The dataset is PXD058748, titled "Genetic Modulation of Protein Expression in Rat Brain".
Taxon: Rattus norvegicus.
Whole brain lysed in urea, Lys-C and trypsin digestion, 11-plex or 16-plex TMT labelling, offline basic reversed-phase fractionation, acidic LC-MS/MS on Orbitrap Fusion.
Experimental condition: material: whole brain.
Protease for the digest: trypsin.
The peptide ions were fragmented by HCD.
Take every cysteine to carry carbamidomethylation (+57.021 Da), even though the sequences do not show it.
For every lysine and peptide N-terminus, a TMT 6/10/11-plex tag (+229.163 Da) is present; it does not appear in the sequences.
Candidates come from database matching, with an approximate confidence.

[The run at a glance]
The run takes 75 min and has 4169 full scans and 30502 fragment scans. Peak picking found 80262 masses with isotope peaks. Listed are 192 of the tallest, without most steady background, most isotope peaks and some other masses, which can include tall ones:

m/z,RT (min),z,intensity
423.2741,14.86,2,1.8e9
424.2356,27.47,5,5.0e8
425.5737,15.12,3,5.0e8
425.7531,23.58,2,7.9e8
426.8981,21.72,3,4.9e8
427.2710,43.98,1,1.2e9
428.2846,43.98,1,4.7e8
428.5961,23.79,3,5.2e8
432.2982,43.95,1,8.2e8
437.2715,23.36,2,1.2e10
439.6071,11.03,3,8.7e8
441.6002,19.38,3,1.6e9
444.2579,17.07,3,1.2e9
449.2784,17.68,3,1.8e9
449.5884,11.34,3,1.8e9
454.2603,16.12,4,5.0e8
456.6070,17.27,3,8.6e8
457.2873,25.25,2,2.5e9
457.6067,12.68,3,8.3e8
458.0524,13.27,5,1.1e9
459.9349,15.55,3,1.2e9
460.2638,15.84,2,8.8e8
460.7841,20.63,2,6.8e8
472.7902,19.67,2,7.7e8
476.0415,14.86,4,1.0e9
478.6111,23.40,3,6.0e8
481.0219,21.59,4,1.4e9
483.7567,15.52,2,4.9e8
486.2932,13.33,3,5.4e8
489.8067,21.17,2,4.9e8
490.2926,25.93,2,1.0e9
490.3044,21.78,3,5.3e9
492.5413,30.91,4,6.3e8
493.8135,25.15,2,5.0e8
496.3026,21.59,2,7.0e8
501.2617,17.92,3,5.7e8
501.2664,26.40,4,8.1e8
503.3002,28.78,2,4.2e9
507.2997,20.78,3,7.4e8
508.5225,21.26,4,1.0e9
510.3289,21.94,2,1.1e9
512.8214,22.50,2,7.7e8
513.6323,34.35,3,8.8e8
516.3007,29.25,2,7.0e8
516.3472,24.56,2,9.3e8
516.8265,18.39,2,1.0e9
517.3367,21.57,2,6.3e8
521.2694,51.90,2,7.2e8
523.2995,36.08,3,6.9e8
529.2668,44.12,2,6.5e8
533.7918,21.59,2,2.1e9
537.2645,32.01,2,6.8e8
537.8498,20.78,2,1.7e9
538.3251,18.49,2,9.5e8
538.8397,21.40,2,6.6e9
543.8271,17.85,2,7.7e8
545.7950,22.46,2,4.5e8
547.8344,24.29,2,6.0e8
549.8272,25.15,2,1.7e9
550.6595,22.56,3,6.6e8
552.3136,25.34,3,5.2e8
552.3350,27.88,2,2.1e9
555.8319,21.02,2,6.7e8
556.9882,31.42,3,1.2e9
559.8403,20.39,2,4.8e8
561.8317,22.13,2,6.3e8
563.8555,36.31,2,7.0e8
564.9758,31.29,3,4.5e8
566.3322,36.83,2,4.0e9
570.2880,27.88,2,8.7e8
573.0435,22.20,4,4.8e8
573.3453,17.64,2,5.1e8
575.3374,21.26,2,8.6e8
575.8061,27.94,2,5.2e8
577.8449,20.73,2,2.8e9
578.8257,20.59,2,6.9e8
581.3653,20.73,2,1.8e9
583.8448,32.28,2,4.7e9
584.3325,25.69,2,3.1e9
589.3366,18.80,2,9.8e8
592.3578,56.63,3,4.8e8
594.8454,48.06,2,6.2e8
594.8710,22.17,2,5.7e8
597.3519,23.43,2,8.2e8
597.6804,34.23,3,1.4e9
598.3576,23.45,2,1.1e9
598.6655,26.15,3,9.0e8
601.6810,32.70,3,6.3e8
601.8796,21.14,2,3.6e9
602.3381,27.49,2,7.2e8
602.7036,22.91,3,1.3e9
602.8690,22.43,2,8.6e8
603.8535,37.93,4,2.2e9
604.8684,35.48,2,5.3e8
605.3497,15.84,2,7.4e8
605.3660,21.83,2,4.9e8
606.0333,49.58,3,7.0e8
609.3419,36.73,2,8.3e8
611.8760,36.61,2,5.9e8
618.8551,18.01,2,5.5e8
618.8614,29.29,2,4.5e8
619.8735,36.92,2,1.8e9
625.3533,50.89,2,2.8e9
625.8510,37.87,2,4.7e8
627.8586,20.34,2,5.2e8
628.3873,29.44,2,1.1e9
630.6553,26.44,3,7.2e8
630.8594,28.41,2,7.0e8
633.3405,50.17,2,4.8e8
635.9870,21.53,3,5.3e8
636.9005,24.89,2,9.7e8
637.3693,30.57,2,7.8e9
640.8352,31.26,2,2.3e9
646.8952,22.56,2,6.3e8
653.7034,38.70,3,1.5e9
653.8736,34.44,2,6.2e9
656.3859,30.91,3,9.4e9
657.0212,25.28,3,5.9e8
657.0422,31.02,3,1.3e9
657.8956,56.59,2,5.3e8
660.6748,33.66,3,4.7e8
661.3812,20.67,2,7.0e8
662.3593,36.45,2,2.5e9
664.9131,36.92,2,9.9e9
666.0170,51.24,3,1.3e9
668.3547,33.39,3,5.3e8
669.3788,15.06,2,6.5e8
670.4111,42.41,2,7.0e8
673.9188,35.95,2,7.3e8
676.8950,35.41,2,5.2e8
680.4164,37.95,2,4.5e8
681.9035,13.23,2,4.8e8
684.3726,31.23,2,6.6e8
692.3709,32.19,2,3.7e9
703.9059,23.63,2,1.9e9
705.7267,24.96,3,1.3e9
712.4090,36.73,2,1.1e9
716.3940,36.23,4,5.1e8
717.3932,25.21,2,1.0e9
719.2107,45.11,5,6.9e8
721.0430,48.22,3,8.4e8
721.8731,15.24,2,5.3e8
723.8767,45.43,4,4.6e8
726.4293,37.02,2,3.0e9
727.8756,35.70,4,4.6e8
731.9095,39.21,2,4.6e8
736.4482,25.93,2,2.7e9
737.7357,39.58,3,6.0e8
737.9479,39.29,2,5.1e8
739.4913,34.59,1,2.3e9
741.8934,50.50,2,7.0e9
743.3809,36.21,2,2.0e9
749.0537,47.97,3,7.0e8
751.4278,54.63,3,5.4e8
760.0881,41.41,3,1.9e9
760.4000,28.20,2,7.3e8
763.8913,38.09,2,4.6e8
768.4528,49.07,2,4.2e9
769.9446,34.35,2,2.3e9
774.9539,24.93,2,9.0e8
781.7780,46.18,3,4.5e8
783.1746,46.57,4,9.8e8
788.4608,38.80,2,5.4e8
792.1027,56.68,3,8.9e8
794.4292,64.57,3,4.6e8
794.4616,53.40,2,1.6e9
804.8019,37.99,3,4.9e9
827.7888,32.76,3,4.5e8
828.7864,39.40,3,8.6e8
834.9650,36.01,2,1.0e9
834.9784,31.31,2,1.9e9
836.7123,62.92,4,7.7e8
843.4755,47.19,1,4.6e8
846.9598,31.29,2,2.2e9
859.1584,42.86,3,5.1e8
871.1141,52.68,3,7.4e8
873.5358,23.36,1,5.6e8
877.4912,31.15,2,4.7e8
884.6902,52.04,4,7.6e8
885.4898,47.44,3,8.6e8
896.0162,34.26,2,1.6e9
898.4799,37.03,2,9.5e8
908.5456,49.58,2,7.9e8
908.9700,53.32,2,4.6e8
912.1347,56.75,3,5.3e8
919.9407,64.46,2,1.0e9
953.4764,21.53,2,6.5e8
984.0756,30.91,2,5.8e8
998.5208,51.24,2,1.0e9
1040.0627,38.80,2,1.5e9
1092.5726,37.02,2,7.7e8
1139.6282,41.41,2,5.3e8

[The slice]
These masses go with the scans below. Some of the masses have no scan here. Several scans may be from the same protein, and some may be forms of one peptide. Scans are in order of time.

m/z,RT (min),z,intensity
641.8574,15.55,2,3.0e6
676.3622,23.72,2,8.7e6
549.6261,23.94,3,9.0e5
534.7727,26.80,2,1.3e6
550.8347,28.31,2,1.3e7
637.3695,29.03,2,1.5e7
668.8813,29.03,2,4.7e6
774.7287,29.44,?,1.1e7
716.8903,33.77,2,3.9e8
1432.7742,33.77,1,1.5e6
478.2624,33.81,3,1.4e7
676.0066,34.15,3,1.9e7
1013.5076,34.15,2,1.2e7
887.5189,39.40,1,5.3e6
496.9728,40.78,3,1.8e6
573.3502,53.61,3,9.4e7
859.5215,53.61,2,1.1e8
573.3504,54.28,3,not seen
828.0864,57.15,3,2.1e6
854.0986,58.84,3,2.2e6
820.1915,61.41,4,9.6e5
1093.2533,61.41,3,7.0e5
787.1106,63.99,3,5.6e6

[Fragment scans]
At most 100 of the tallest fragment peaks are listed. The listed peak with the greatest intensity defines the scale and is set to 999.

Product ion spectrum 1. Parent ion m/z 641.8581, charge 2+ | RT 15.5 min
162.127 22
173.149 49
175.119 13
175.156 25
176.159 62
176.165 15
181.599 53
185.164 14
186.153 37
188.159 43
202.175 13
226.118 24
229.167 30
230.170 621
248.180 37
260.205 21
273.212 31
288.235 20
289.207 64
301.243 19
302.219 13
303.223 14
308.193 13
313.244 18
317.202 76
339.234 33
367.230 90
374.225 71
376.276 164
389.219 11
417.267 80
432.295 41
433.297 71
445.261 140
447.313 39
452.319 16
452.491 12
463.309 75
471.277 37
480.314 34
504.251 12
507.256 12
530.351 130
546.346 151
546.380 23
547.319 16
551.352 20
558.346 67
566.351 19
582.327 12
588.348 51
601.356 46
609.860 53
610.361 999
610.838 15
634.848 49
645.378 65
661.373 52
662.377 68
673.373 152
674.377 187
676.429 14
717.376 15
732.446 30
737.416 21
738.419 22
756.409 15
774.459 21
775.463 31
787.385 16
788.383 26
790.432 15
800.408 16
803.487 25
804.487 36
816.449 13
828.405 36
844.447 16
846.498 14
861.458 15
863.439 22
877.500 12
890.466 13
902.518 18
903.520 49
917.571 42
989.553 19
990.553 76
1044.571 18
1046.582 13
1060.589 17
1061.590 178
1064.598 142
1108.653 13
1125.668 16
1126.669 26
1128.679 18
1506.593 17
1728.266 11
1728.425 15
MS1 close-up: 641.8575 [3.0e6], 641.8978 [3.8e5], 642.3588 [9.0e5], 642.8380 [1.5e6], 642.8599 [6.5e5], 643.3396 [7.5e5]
Best hit: SGAIDM(ox)SK (very strong)
Source protein: Ankyrin 3 (Ank3, A0ABK0M8U1)
Identified fragments:
376.276,y1+
463.309,y2+
317.202,b1+
374.225,b2+
445.261,b3+
558.346,b4+
673.373,b5+
546.346,y3-CH4SO+
661.373,y4-CH4SO+
774.459,y5-CH4SO+
902.518,y7-CH4SO+
756.409,b6-CH4SO+
289.207,a1+
417.267,a3+
530.351,a4+
645.378,a5+
609.860,precursor-CH4SO++
230.170,whole tag

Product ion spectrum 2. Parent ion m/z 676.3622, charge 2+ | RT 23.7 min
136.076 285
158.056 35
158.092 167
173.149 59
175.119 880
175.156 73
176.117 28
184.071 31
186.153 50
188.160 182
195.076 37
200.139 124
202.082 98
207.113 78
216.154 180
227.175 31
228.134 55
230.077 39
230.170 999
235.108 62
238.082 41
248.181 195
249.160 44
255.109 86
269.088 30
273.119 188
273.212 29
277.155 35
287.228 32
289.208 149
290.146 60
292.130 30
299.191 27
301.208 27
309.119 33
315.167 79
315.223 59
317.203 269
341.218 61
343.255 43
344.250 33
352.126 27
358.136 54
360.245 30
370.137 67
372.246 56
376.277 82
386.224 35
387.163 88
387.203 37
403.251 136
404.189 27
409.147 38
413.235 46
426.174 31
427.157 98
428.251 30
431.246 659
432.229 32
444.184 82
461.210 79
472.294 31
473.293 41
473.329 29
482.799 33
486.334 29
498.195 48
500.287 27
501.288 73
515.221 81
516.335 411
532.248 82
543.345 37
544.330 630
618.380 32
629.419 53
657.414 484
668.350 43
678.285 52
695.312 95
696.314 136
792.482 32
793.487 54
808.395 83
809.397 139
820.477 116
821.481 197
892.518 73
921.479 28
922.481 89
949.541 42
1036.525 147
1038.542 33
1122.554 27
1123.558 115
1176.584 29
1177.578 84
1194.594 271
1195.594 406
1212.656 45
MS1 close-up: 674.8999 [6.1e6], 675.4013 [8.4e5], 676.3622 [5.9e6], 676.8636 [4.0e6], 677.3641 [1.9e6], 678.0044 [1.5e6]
Best hit: SNILYAGNDR (very strong)
Source protein: IgLON family member 5 (Iglon5, A0ABK0LA63)
Identified fragments:
175.119,y1+
290.146,y2+
404.189,y3+
461.210,y4+
532.248,y5+
695.312,y6+
808.395,y7+
921.479,y8+
317.203,b1+
431.246,b2+
544.330,b3+
657.414,b4+
820.477,b5+
158.092,y1-NH3+
273.119,y2-NH3+
387.163,y3-NH3+
444.184,y4-NH3+
515.221,y5-NH3+
678.285,y6-NH3+
413.235,b2-H2O+
289.208,a1+
403.251,a2+
516.335,a3+
629.419,a4+
792.482,a5+
200.139,internal-NI-CO
202.082,internal-ND-CO
207.113,internal-YA-CO
227.175,internal-IL
228.134,internal-NI
230.077,internal-ND
235.108,internal-YA
249.160,internal-LY-CO
277.155,internal-LY
292.130,internal-YAG
341.218,internal-NIL
358.136,internal-AGND
136.076,imm Y
230.170,whole tag

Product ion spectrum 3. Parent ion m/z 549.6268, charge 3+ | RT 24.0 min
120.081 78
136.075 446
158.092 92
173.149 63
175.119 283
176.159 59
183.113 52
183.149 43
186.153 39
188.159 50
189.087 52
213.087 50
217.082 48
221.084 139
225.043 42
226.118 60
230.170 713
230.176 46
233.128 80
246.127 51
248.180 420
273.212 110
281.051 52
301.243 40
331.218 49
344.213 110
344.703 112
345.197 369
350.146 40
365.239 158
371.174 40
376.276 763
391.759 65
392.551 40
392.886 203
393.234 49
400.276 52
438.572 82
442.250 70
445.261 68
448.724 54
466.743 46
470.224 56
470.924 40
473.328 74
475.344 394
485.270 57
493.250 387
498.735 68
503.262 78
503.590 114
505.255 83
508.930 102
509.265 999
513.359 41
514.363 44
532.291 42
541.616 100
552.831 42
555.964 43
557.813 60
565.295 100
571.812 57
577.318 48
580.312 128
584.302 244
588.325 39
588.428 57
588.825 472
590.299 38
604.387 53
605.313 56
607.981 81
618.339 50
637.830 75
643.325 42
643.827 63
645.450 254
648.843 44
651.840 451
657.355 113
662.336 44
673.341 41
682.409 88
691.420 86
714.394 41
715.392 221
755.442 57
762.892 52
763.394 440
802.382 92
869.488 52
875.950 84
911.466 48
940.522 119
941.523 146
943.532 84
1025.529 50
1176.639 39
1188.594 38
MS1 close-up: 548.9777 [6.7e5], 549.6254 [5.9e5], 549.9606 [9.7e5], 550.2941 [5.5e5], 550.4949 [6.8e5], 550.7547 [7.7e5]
Best hit: DPYGNRPLCIGR (very strong)
Source protein: Amidophosphoribosyltransferase (Ppat, P35433)
Identified fragments:
175.119,y1+
505.255,y4+
618.339,y5+
715.392,y6+
345.197,b1+
442.250,b2+
605.313,b3+
662.336,b4+
466.743,b6++
571.812,b8++
158.092,y1-NH3+
1025.529,y9-NH3+
1188.594,y10-NH3+
577.318,a3+
136.075,imm Y
230.170,whole tag

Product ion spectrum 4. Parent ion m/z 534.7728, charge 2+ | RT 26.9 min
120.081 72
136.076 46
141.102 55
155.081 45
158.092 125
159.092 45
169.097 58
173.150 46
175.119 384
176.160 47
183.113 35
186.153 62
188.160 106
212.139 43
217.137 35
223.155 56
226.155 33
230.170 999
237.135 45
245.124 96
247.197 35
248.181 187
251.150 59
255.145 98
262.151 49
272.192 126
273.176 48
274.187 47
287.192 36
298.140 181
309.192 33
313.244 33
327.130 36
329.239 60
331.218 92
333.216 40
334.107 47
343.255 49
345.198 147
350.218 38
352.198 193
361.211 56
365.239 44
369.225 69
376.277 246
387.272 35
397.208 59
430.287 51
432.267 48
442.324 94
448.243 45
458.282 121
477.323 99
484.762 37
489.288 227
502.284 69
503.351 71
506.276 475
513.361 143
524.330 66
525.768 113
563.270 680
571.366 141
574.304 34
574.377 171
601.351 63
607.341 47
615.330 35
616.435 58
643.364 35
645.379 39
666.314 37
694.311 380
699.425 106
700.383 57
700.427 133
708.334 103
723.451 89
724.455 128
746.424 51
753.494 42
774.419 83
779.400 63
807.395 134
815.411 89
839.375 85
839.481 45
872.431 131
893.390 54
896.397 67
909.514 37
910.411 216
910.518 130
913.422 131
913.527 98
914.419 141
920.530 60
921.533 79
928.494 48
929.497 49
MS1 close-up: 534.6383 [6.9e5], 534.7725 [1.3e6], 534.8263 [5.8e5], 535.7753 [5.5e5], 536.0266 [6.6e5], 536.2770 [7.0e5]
Best hit: MSDMLSR (very strong)
Source protein: DDB1- and CUL4-associated factor 6 (Dcaf6, A0A8I5ZQH9)
Identified fragments:
175.119,y1+
262.151,y2+
506.276,y4+
708.334,y6+
361.211,b1+
448.243,b2+
563.270,b3+
694.311,b4+
807.395,b5+
158.092,y1-NH3+
245.124,y2-NH3+
333.216,a1+
666.314,a4+
779.400,a5+
525.768,precursor-H2O++
334.107,internal-SDM
230.170,whole tag

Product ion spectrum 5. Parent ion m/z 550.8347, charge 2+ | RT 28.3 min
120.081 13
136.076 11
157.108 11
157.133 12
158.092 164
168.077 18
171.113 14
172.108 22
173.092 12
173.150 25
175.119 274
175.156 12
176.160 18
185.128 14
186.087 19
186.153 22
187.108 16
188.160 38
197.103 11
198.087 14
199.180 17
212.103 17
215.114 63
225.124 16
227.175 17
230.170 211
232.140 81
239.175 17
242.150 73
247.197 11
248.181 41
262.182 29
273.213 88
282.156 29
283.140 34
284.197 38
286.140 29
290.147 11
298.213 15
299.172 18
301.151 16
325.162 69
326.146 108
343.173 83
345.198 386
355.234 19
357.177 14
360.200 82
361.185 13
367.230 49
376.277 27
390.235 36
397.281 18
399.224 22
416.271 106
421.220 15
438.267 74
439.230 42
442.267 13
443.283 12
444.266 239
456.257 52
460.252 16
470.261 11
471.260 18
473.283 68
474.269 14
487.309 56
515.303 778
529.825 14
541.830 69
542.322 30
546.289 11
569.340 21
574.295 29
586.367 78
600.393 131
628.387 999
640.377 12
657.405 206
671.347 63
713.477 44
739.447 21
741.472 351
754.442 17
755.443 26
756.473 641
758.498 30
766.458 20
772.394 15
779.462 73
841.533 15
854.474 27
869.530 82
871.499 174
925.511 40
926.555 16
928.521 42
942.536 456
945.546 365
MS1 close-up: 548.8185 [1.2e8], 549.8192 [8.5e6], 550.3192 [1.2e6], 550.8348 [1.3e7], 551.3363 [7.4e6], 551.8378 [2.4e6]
Best hit: DVALLQGR (very strong)
Source protein: Melanoma-associated antigen D1 (Maged2, A0A0G2K8U1)
Identified fragments:
175.119,y1+
232.140,y2+
360.200,y3+
473.283,y4+
586.367,y5+
657.405,y6+
756.473,y7+
345.198,b1+
444.266,b2+
515.303,b3+
628.387,b4+
741.472,b5+
869.530,b6+
926.555,b7+
157.108,y1-H2O+
158.092,y1-NH3+
215.114,y2-NH3+
343.173,y3-NH3+
456.257,y4-NH3+
569.340,y5-NH3+
640.377,y6-NH3+
739.447,y7-NH3+
416.271,a2+
487.309,a3+
600.393,a4+
713.477,a5+
841.533,a6+
541.830,precursor-H2O++
542.322,precursor-NH3++
157.133,internal-AL-CO
171.113,internal-VA
185.128,internal-AL
186.087,internal-QG
199.180,internal-LL-CO
227.175,internal-LL
242.150,internal-LQ
284.197,internal-VAL
298.213,internal-ALL
299.172,internal-LQG
355.234,internal-LLQ
397.281,internal-VALL
230.170,whole tag
Probable second peptide in the scan: HALLDVTPNAVDR/3 at m/z 550.64, with y2+ 290.147, b2+ 438.267, y4+ 460.252, y5+ 574.295, y6+ 671.347, y7+ 772.394, b5+ 779.462

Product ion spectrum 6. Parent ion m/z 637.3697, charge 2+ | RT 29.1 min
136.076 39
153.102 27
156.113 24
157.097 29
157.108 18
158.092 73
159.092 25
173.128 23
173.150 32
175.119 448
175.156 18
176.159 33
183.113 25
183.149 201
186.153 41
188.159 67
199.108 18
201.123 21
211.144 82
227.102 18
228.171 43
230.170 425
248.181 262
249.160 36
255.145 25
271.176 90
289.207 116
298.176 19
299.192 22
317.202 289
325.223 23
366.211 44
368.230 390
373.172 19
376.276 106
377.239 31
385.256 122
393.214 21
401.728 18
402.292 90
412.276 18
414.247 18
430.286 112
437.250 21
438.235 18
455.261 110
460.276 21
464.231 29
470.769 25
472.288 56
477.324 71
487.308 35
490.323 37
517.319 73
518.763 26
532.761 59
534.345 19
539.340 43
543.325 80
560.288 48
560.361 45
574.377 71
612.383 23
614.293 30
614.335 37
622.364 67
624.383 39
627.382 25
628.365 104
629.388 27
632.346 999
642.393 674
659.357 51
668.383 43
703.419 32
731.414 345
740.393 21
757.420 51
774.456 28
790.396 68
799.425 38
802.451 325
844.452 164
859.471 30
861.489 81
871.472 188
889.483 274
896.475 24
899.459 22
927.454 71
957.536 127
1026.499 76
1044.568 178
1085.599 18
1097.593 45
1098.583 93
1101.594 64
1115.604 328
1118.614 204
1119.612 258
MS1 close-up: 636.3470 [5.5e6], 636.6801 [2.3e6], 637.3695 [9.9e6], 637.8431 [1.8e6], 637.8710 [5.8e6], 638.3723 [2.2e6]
Best hit: SISDVASPIR (very strong)
Source protein: Ankyrin 3 (Ank3, A0ABK0M8U1)
Identified fragments:
175.119,y1+
385.256,y3+
472.288,y4+
543.325,y5+
642.393,y6+
757.420,y7+
844.452,y8+
957.536,y9+
317.202,b1+
430.286,b2+
517.319,b3+
632.346,b4+
731.414,b5+
802.451,b6+
889.483,b7+
157.108,y1-H2O+
158.092,y1-NH3+
271.176,y2-NH3+
368.230,y3-NH3+
455.261,y4-NH3+
624.383,y6-H2O+
740.393,y7-NH3+
412.276,b2-H2O+
614.335,b4-H2O+
871.472,b7-H2O+
289.207,a1+
402.292,a2+
703.419,a5+
774.456,a6+
861.489,a7+
628.365,precursor-H2O++
173.128,internal-IS-CO
183.113,internal-IS-H2O
183.149,internal-PI-CO
201.123,internal-IS
211.144,internal-PI
298.176,internal-SPI
373.172,internal-SDVA
230.170,whole tag

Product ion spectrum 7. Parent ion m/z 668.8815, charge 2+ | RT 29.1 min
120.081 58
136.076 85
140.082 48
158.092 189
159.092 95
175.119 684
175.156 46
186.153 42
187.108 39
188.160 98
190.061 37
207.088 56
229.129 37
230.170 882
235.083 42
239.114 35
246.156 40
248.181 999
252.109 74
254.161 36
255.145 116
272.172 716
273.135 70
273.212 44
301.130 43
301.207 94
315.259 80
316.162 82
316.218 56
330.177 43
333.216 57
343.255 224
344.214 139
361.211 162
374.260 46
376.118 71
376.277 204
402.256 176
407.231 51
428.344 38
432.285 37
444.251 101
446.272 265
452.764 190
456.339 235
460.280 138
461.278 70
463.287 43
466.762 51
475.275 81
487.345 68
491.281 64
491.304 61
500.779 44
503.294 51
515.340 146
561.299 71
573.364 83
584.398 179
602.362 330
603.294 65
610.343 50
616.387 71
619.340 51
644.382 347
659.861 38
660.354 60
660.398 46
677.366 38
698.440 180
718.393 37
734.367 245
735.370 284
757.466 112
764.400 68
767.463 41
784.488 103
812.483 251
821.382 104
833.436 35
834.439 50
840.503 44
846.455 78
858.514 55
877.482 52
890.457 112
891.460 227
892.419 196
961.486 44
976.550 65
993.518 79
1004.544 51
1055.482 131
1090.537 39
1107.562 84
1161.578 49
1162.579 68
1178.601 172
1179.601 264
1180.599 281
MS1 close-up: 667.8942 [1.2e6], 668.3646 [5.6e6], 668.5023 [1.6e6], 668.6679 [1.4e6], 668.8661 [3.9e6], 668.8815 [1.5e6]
Best hit: MVLSADDK (strong)
Source protein: Hemoglobin subunit alpha-1/2 (Hba1, P01946) (or a close relative)
Identified fragments:
376.277,y1+
491.304,y2+
677.366,y4+
764.400,y5+
877.482,y6+
976.550,y7+
361.211,b1+
460.280,b2+
573.364,b3+
660.398,b4+
846.455,b6+
961.486,b7+
333.216,a1+
432.285,a2+
230.170,whole tag

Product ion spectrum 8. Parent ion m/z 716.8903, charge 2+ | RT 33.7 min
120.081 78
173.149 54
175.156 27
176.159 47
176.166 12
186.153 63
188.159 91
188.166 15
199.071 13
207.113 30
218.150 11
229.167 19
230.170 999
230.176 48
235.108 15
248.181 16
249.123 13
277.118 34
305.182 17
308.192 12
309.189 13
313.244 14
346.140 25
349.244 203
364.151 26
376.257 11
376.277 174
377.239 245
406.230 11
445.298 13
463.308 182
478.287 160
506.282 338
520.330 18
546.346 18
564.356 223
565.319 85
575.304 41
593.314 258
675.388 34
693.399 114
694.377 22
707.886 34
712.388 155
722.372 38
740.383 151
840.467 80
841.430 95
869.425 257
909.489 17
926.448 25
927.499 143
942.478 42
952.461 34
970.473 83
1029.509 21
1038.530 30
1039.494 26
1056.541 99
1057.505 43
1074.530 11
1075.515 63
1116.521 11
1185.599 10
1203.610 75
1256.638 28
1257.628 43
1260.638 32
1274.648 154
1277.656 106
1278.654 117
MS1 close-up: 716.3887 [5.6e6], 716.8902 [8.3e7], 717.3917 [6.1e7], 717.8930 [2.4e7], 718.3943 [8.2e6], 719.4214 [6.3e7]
Best hit: FESFETSK (very strong)
Source protein: 1-phosphatidylinositol 4,5-bisphosphate phosphodiesterase beta-1 (Plcb1, P10687)
Identified fragments:
376.277,y1+
463.308,y2+
564.356,y3+
693.399,y4+
840.467,y5+
927.499,y6+
1056.541,y7+
377.239,b1+
506.282,b2+
593.314,b3+
740.383,b4+
869.425,b5+
970.473,b6+
1057.505,b7+
445.298,y2-H2O+
546.346,y3-H2O+
675.388,y4-H2O+
909.489,y6-H2O+
1038.530,y7-H2O+
575.304,b3-H2O+
722.372,b4-H2O+
952.461,b6-H2O+
1039.494,b7-H2O+
349.244,a1+
478.287,a2+
565.319,a3+
712.388,a4+
841.430,a5+
942.478,a6+
1029.509,a7+
707.886,precursor-H2O++
207.113,internal-SF-CO
235.108,internal-SF
249.123,internal-FE-CO
277.118,internal-FE
346.140,internal-ESF-H2O
364.151,internal-ESF
120.081,imm F
230.170,whole tag

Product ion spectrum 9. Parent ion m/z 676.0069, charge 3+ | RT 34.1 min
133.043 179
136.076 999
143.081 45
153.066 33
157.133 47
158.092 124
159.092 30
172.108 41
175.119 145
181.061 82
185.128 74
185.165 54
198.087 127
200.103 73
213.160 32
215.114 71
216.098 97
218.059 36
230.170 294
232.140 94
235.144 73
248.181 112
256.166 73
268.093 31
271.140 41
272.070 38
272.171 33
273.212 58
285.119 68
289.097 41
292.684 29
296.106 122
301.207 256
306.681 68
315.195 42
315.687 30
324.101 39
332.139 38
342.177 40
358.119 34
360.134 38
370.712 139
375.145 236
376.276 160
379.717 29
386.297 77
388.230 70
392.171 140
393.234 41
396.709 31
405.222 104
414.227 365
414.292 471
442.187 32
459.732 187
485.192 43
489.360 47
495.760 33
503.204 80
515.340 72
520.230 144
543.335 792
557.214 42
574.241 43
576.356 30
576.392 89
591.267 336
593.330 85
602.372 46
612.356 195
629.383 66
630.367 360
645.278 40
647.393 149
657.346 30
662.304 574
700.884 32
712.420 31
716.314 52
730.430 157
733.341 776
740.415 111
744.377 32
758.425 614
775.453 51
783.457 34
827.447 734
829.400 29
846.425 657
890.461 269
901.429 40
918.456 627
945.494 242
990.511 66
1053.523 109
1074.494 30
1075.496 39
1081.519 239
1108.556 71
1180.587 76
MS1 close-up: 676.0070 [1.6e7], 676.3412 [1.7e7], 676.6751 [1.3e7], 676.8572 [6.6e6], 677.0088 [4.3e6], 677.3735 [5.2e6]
Best hit: AIESQCYVIAAAQCGR (very strong)
Source protein: Deaminated glutathione amidase (Nit1, Q7TQ94)
Identified fragments:
175.119,y1+
232.140,y2+
392.171,y3+
520.230,y4+
591.267,y5+
662.304,y6+
733.341,y7+
846.425,y8+
945.494,y9+
1108.556,y10+
301.207,b1+
414.292,b2+
543.335,b3+
630.367,b4+
758.425,b5+
918.456,b6+
1081.519,b7+
1180.587,b8+
158.092,y1-NH3+
215.114,y2-NH3+
375.145,y3-NH3+
503.204,y4-NH3+
574.241,y5-NH3+
645.278,y6-NH3+
716.314,y7-NH3+
829.400,y8-NH3+
612.356,b4-H2O+
740.415,b5-H2O+
901.429,b6-NH3+
273.212,a1+
386.297,a2+
515.340,a3+
602.372,a4+
730.430,a5+
890.461,a6+
1053.523,a7+
143.081,internal-AA
157.133,internal-IA-CO
172.108,internal-AQ-CO
185.128,internal-IA
185.165,internal-VI-CO
198.087,internal-SQ-H2O
200.103,internal-AQ
213.160,internal-VI
216.098,internal-SQ
218.059,internal-CG
256.166,internal-IAA
271.140,internal-AAQ
289.097,internal-QC
296.106,internal-CY-CO
324.101,internal-CY
342.177,internal-AAAQ
360.134,internal-AQC
133.043,imm C(cam)
136.076,imm Y
230.170,whole tag

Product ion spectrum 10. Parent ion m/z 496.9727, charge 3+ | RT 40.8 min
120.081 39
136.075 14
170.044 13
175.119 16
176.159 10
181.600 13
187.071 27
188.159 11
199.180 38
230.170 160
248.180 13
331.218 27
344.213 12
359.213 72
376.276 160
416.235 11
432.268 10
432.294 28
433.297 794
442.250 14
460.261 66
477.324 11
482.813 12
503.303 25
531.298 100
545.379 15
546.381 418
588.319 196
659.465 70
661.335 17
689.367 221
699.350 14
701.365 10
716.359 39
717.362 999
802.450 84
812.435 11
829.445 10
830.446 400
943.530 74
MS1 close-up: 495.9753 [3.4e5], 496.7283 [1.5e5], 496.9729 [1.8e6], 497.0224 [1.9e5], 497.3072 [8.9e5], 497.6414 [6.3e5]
Best hit: ETAGELLLGK (very strong)
Source protein: Lysosomal-trafficking regulator (Lyst, A0A8I6B436)
Identified fragments:
376.276,y1+
433.297,y2+
546.381,y3+
659.465,y4+
359.213,b1+
460.261,b2+
531.298,b3+
588.319,b4+
717.362,b5+
830.446,b6+
943.530,b7+
442.250,b2-H2O+
699.350,b5-H2O+
812.435,b6-H2O+
331.218,a1+
432.268,a2+
503.303,a3+
689.367,a5+
802.450,a6+
187.071,internal-GE
230.170,whole tag

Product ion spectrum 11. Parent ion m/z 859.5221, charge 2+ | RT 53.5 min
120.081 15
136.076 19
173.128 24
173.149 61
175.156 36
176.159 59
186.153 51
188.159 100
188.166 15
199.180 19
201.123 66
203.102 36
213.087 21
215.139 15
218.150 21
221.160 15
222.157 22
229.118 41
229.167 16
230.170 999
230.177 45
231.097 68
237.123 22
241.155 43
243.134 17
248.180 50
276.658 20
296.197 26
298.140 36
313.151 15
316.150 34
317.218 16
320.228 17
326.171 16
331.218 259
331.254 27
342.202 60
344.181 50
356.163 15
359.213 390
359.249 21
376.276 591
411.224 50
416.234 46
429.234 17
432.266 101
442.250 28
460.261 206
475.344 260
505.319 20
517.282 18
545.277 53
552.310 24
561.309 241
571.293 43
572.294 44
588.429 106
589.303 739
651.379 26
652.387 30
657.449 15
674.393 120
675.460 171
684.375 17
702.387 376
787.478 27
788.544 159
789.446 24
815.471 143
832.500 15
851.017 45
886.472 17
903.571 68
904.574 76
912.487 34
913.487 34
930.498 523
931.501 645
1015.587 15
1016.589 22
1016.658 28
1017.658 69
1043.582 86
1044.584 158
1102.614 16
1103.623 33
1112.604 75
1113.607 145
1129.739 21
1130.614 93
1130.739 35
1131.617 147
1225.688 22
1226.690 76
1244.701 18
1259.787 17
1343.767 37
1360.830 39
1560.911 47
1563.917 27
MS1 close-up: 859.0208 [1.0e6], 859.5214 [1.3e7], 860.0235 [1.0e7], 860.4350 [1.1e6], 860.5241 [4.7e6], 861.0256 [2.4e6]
Best hit: ETELLDLSLVK (very strong)
Source protein: 1-phosphatidylinositol 4,5-bisphosphate phosphodiesterase beta-1 (Plcb1, P10687)
Identified fragments:
376.276,y1+
475.344,y2+
588.429,y3+
675.460,y4+
788.544,y5+
903.571,y6+
1016.658,y7+
1129.739,y8+
359.213,b1+
460.261,b2+
589.303,b3+
702.387,b4+
815.471,b5+
930.498,b6+
1043.582,b7+
1130.614,b8+
359.249,y1-NH3+
657.449,y4-H2O+
442.250,b2-H2O+
571.293,b3-H2O+
684.375,b4-H2O+
912.487,b6-H2O+
1112.604,b8-H2O+
1225.688,b9-H2O+
331.218,a1+
432.266,a2+
561.309,a3+
674.393,a4+
787.478,a5+
1015.587,a7+
1102.614,a8+
173.128,internal-LS-CO
201.123,internal-LS
203.102,internal-TE-CO
213.087,internal-TE-H2O
215.139,internal-EL-CO
229.118,internal-LD
231.097,internal-TE
243.134,internal-EL
298.140,internal-DLS-H2O
316.150,internal-DLS
326.171,internal-TEL-H2O
342.202,internal-LLD
344.181,internal-TEL
429.234,internal-LDLS
230.170,whole tag
904.574,y6+ iso1
913.487,b6-H2O+ iso1

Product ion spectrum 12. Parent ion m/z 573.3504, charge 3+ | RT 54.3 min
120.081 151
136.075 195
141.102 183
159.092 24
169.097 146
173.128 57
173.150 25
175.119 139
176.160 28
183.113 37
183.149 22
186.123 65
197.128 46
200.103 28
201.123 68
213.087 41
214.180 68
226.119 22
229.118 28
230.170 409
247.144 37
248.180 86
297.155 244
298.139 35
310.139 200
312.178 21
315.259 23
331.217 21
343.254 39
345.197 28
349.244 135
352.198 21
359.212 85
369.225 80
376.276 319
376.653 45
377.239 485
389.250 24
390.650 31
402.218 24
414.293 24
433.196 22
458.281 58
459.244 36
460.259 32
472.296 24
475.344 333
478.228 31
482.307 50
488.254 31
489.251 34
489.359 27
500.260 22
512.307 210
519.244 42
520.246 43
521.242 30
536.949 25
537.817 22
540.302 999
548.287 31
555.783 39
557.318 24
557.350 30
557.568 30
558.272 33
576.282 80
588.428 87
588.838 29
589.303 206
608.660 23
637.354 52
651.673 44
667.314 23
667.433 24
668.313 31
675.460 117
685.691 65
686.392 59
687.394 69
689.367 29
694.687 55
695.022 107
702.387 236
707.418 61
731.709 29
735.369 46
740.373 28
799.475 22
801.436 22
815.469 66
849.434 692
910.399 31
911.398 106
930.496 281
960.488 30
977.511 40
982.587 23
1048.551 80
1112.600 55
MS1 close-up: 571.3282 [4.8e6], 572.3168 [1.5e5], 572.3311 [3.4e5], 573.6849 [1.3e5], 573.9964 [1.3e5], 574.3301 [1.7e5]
Same neutral mass as scan 11, at another charge. The peaks in common include scan 11's b3+, b4+, b5+, b6+, y1+, y2+, y3+ and y4+.
Best hit: ETELLDLSLVK (very strong)
Source protein: 1-phosphatidylinositol 4,5-bisphosphate phosphodiesterase beta-1 (Plcb1, P10687)
Identified fragments:
376.276,y1+
475.344,y2+
588.428,y3+
675.460,y4+
359.212,b1+
460.259,b2+
589.303,b3+
702.387,b4+
815.469,b5+
930.496,b6+
1112.600,b8-H2O+
331.217,a1+
230.170,whole tag

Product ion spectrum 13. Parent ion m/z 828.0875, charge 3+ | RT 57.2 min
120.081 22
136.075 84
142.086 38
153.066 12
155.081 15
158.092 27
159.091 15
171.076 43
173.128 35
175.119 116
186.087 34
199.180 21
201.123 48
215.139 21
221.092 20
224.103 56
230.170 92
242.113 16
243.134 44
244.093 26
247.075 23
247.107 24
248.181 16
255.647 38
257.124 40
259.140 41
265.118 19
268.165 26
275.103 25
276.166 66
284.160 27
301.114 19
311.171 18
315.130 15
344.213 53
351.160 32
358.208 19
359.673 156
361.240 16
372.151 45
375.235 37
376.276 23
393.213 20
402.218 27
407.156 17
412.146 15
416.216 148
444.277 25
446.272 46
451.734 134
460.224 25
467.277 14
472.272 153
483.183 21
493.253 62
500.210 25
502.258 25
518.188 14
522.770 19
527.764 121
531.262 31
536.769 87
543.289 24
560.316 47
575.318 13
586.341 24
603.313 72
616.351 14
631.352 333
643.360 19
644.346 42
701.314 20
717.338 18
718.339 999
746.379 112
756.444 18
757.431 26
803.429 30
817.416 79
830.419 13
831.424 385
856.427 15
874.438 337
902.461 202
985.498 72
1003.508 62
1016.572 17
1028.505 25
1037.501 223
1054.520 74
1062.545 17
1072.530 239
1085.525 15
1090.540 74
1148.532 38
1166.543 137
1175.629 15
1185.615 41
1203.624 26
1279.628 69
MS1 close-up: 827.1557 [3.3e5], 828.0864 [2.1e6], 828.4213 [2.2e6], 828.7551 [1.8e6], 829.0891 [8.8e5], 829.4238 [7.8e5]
Best hit: NQMDIATSLLEYGADANAVTR (very strong)
Source protein: Ankyrin 3 (Ank3, A0ABK0M8U1)
Identified fragments:
175.119,y1+
276.166,y2+
375.235,y3+
446.272,y4+
560.316,y5+
631.352,y6+
746.379,y7+
817.416,y8+
874.438,y9+
1037.501,y10+
1166.543,y11+
1279.628,y12+
344.213,b1+
472.272,b2+
603.313,b3+
718.339,b4+
831.424,b5+
902.461,b6+
1003.508,b7+
1090.540,b8+
1203.624,b9+
158.092,y1-NH3+
259.140,y2-NH3+
358.208,y3-NH3+
543.289,y5-NH3+
856.427,y9-H2O+
1148.532,y11-H2O+
701.314,b4-NH3+
985.498,b7-H2O+
1072.530,b8-H2O+
1185.615,b9-H2O+
444.277,a2+
575.318,a3+
803.429,a5+
1062.545,a8+
1175.629,a9+
173.128,internal-SL-CO
186.087,internal-AN
201.123,internal-SL
215.139,internal-LE-CO
221.092,internal-YG
243.134,internal-LE
244.093,internal-GAD
247.075,internal-MD
257.124,internal-ANA
301.114,internal-DAN
315.130,internal-GADA
372.151,internal-ADAN
407.156,internal-YGAD
136.075,imm Y
230.170,whole tag

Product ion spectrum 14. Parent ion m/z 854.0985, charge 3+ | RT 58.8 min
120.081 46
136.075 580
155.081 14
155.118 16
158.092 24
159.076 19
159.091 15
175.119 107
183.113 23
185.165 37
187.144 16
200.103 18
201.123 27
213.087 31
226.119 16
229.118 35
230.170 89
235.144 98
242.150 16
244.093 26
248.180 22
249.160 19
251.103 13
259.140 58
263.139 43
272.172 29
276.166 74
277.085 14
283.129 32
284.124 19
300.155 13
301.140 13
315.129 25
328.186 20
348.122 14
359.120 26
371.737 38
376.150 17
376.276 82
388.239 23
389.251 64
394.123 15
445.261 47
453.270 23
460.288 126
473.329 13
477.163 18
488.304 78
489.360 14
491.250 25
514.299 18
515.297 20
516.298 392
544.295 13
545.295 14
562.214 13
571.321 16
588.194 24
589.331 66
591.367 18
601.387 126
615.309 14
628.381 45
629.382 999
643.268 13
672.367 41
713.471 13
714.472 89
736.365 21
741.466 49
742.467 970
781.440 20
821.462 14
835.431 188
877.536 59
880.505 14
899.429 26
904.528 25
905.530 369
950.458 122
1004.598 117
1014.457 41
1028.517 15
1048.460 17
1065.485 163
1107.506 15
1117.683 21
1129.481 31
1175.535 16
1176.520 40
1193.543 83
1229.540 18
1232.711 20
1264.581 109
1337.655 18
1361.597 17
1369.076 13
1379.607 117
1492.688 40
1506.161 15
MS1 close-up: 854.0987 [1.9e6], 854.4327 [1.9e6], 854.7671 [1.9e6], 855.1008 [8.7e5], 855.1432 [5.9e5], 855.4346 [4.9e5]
Best hit: GTGALIYVIDAQDDYM(ox)EALTR (very strong)
Source protein: Ras-related GTP-binding protein (Rragc, A0ABK0LH83)
Identified fragments:
175.119,y1+
276.166,y2+
389.251,y3+
460.288,y4+
589.331,y5+
736.365,y6+
899.429,y7+
1014.457,y8+
1129.481,y9+
388.239,b2+
445.261,b3+
516.298,b4+
629.382,b5+
742.467,b6+
905.530,b7+
1004.598,b8+
1117.683,b9+
1232.711,b10+
158.092,y1-NH3+
259.140,y2-NH3+
571.321,y5-H2O+
672.367,y6-CH4SO+
835.431,y7-CH4SO+
950.458,y8-CH4SO+
1065.485,y9-CH4SO+
1193.543,y10-CH4SO+
1264.581,y11-CH4SO+
1379.607,y12-CH4SO+
1492.688,y13-CH4SO+
488.304,a4+
601.387,a5+
714.472,a6+
877.536,a7+
159.076,internal-TG
200.103,internal-AQ
201.123,internal-ID-CO
229.118,internal-ID
235.144,internal-YV-CO
242.150,internal-GAL
244.093,internal-QD
263.139,internal-YV
277.085,internal-M(ox)E
300.155,internal-IDA
315.129,internal-DAQ
328.186,internal-VID
348.122,internal-M(ox)EA
359.120,internal-QDD
394.123,internal-DDY
491.250,internal-YVID
136.075,imm Y
230.170,whole tag

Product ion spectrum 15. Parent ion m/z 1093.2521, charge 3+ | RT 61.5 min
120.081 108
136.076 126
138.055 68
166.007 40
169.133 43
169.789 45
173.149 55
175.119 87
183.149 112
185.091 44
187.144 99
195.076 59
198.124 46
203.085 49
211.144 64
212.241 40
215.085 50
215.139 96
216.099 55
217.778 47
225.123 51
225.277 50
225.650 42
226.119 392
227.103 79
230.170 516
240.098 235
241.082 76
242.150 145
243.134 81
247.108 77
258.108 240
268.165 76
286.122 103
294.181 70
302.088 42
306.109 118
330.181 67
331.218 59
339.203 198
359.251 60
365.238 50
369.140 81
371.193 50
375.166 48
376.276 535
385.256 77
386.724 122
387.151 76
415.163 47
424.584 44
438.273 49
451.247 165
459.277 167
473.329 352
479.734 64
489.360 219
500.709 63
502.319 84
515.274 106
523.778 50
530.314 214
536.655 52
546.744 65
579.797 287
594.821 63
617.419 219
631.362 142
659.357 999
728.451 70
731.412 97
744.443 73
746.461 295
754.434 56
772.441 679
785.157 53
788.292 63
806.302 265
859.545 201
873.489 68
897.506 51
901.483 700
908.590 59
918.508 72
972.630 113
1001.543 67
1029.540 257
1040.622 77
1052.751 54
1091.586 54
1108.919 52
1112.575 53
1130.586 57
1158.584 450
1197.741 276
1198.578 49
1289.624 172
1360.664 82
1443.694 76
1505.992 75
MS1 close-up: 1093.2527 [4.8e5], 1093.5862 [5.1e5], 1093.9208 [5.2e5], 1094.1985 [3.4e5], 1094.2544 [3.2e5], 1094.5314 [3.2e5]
Best hit: TQAEIEQEMATLQYTNPQLLEQLK (very strong)
Source protein: WD repeat domain 33 (Wdr33, A0ABK0M1Z4)
Identified fragments:
376.276,y1+
489.360,y2+
617.419,y3+
746.461,y4+
859.545,y5+
972.630,y6+
1197.741,y8+
331.218,b1+
459.277,b2+
530.314,b3+
659.357,b4+
772.441,b5+
901.483,b6+
1029.540,b7+
1158.584,b8+
1289.624,b9+
1360.664,b10+
359.251,y1-NH3+
728.451,y4-H2O+
754.434,b5-H2O+
1443.694,b11-H2O+
502.319,a3+
631.362,a4+
744.443,a5+
873.489,a6+
1001.543,a7+
1130.586,a8+
187.144,internal-TL-CO
198.124,internal-PQ-CO
203.085,internal-MA
215.139,internal-TL
216.099,internal-TN
225.123,internal-EI-H2O
226.119,internal-PQ
240.098,internal-EQ-H2O
242.150,internal-LQ
243.134,internal-EI
258.108,internal-EQ
339.203,internal-PQL
369.140,internal-EQE-H2O
371.193,internal-IEQ
387.151,internal-EQE
136.076,imm Y
230.170,whole tag

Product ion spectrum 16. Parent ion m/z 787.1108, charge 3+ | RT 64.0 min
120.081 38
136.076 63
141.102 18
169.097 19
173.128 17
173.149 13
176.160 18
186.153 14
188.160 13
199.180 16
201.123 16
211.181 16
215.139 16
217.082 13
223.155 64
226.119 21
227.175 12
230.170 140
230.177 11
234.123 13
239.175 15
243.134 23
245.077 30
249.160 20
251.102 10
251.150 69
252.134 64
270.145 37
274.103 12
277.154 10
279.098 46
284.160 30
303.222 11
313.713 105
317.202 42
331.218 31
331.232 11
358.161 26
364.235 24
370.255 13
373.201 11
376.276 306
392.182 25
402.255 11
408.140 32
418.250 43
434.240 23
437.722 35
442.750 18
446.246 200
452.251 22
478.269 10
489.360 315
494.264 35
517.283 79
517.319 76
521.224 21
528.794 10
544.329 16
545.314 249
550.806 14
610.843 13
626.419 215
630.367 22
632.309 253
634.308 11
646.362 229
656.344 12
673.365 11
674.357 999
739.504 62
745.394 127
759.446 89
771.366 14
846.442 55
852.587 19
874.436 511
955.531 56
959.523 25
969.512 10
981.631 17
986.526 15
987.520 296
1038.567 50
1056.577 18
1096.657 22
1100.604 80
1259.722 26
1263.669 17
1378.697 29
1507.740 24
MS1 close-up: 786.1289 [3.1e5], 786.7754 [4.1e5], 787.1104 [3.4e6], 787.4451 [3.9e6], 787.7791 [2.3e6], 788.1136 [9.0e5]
Best hit: TADDLEIIYDELLHIK (very strong)
Source protein: Rap guanine nucleotide exchange factor 4 (Rapgef4, D3KR63)
Identified fragments:
376.276,y1+
489.360,y2+
626.419,y3+
313.713,y3++
739.504,y4+
370.255,y4++
852.587,y5+
981.631,y6+
1096.657,y7+
1259.722,y8+
630.367,y8++
331.218,b1+
402.255,b2+
517.283,b3+
632.309,b4+
745.394,b5+
874.436,b6+
987.520,b7+
1100.604,b8+
1263.669,b9+
1378.697,b10+
1507.740,b11+
969.512,b7-H2O+
303.222,a1+
846.442,a6+
959.523,a7+
199.180,internal-II-CO
215.139,internal-LE-CO
217.082,internal-DE-CO
223.155,internal-LH-CO
227.175,internal-II
243.134,internal-LE
245.077,internal-DE
249.160,internal-IY-CO
251.102,internal-YD-CO
251.150,internal-LH
277.154,internal-IY
279.098,internal-YD
358.161,internal-DLE
364.235,internal-LLH
392.182,internal-IYD
408.140,internal-YDE
521.224,internal-IYDE
136.076,imm Y
230.170,whole tag

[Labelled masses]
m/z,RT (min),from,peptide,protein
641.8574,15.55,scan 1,SGAIDM(ox)SK,Ank3
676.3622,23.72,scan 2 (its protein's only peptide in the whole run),SNILYAGNDR,Iglon5 (rests on one peptide)
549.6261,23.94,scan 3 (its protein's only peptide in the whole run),DPYGNRPLCIGR,Ppat (rests on one peptide)
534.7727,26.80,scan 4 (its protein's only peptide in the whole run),MSDMLSR,Dcaf6 (rests on one peptide)
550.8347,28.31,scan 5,DVALLQGR,Maged2
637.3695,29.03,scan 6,SISDVASPIR,Ank3
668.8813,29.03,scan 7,MVLSADDK,Hba1 (or a close relative)
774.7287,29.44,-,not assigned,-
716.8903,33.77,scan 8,FESFETSK,Plcb1
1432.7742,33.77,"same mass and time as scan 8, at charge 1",FESFETSK,Plcb1
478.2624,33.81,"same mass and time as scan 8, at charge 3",FESFETSK,Plcb1
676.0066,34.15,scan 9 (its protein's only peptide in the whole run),AIESQCYVIAAAQCGR,Nit1 (rests on one peptide)
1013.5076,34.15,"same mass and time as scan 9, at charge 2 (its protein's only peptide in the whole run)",AIESQCYVIAAAQCGR,Nit1 (rests on one peptide)
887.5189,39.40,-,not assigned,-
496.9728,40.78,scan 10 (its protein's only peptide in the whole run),ETAGELLLGK,Lyst (rests on one peptide)
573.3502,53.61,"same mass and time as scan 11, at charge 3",ETELLDLSLVK,Plcb1
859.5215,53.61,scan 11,ETELLDLSLVK,Plcb1
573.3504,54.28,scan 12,ETELLDLSLVK,Plcb1
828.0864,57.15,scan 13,NQMDIATSLLEYGADANAVTR,Ank3
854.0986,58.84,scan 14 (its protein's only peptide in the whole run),GTGALIYVIDAQDDYM(ox)EALTR,Rragc (rests on one peptide)
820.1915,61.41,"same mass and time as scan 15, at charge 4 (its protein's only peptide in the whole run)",TQAEIEQEMATLQYTNPQLLEQLK,Wdr33 (rests on one peptide)
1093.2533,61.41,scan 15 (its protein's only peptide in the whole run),TQAEIEQEMATLQYTNPQLLEQLK,Wdr33 (rests on one peptide)
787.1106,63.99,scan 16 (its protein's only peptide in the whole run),TADDLEIIYDELLHIK,Rapgef4 (rests on one peptide)

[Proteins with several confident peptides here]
- Scans 1, 6 and 13: 3 peptides of Ankyrin 3 (Ank3, A0ABK0M8U1). These scans cover residues 625-645, 1524-1533 and 3552-3559 of its 4292 residues.
- Scans 8, 11 and 12: 2 peptides of 1-phosphatidylinositol 4,5-bisphosphate phosphodiesterase beta-1 (Plcb1, P10687). These scans cover residues 60-70 and 552-559 of its 1216 residues.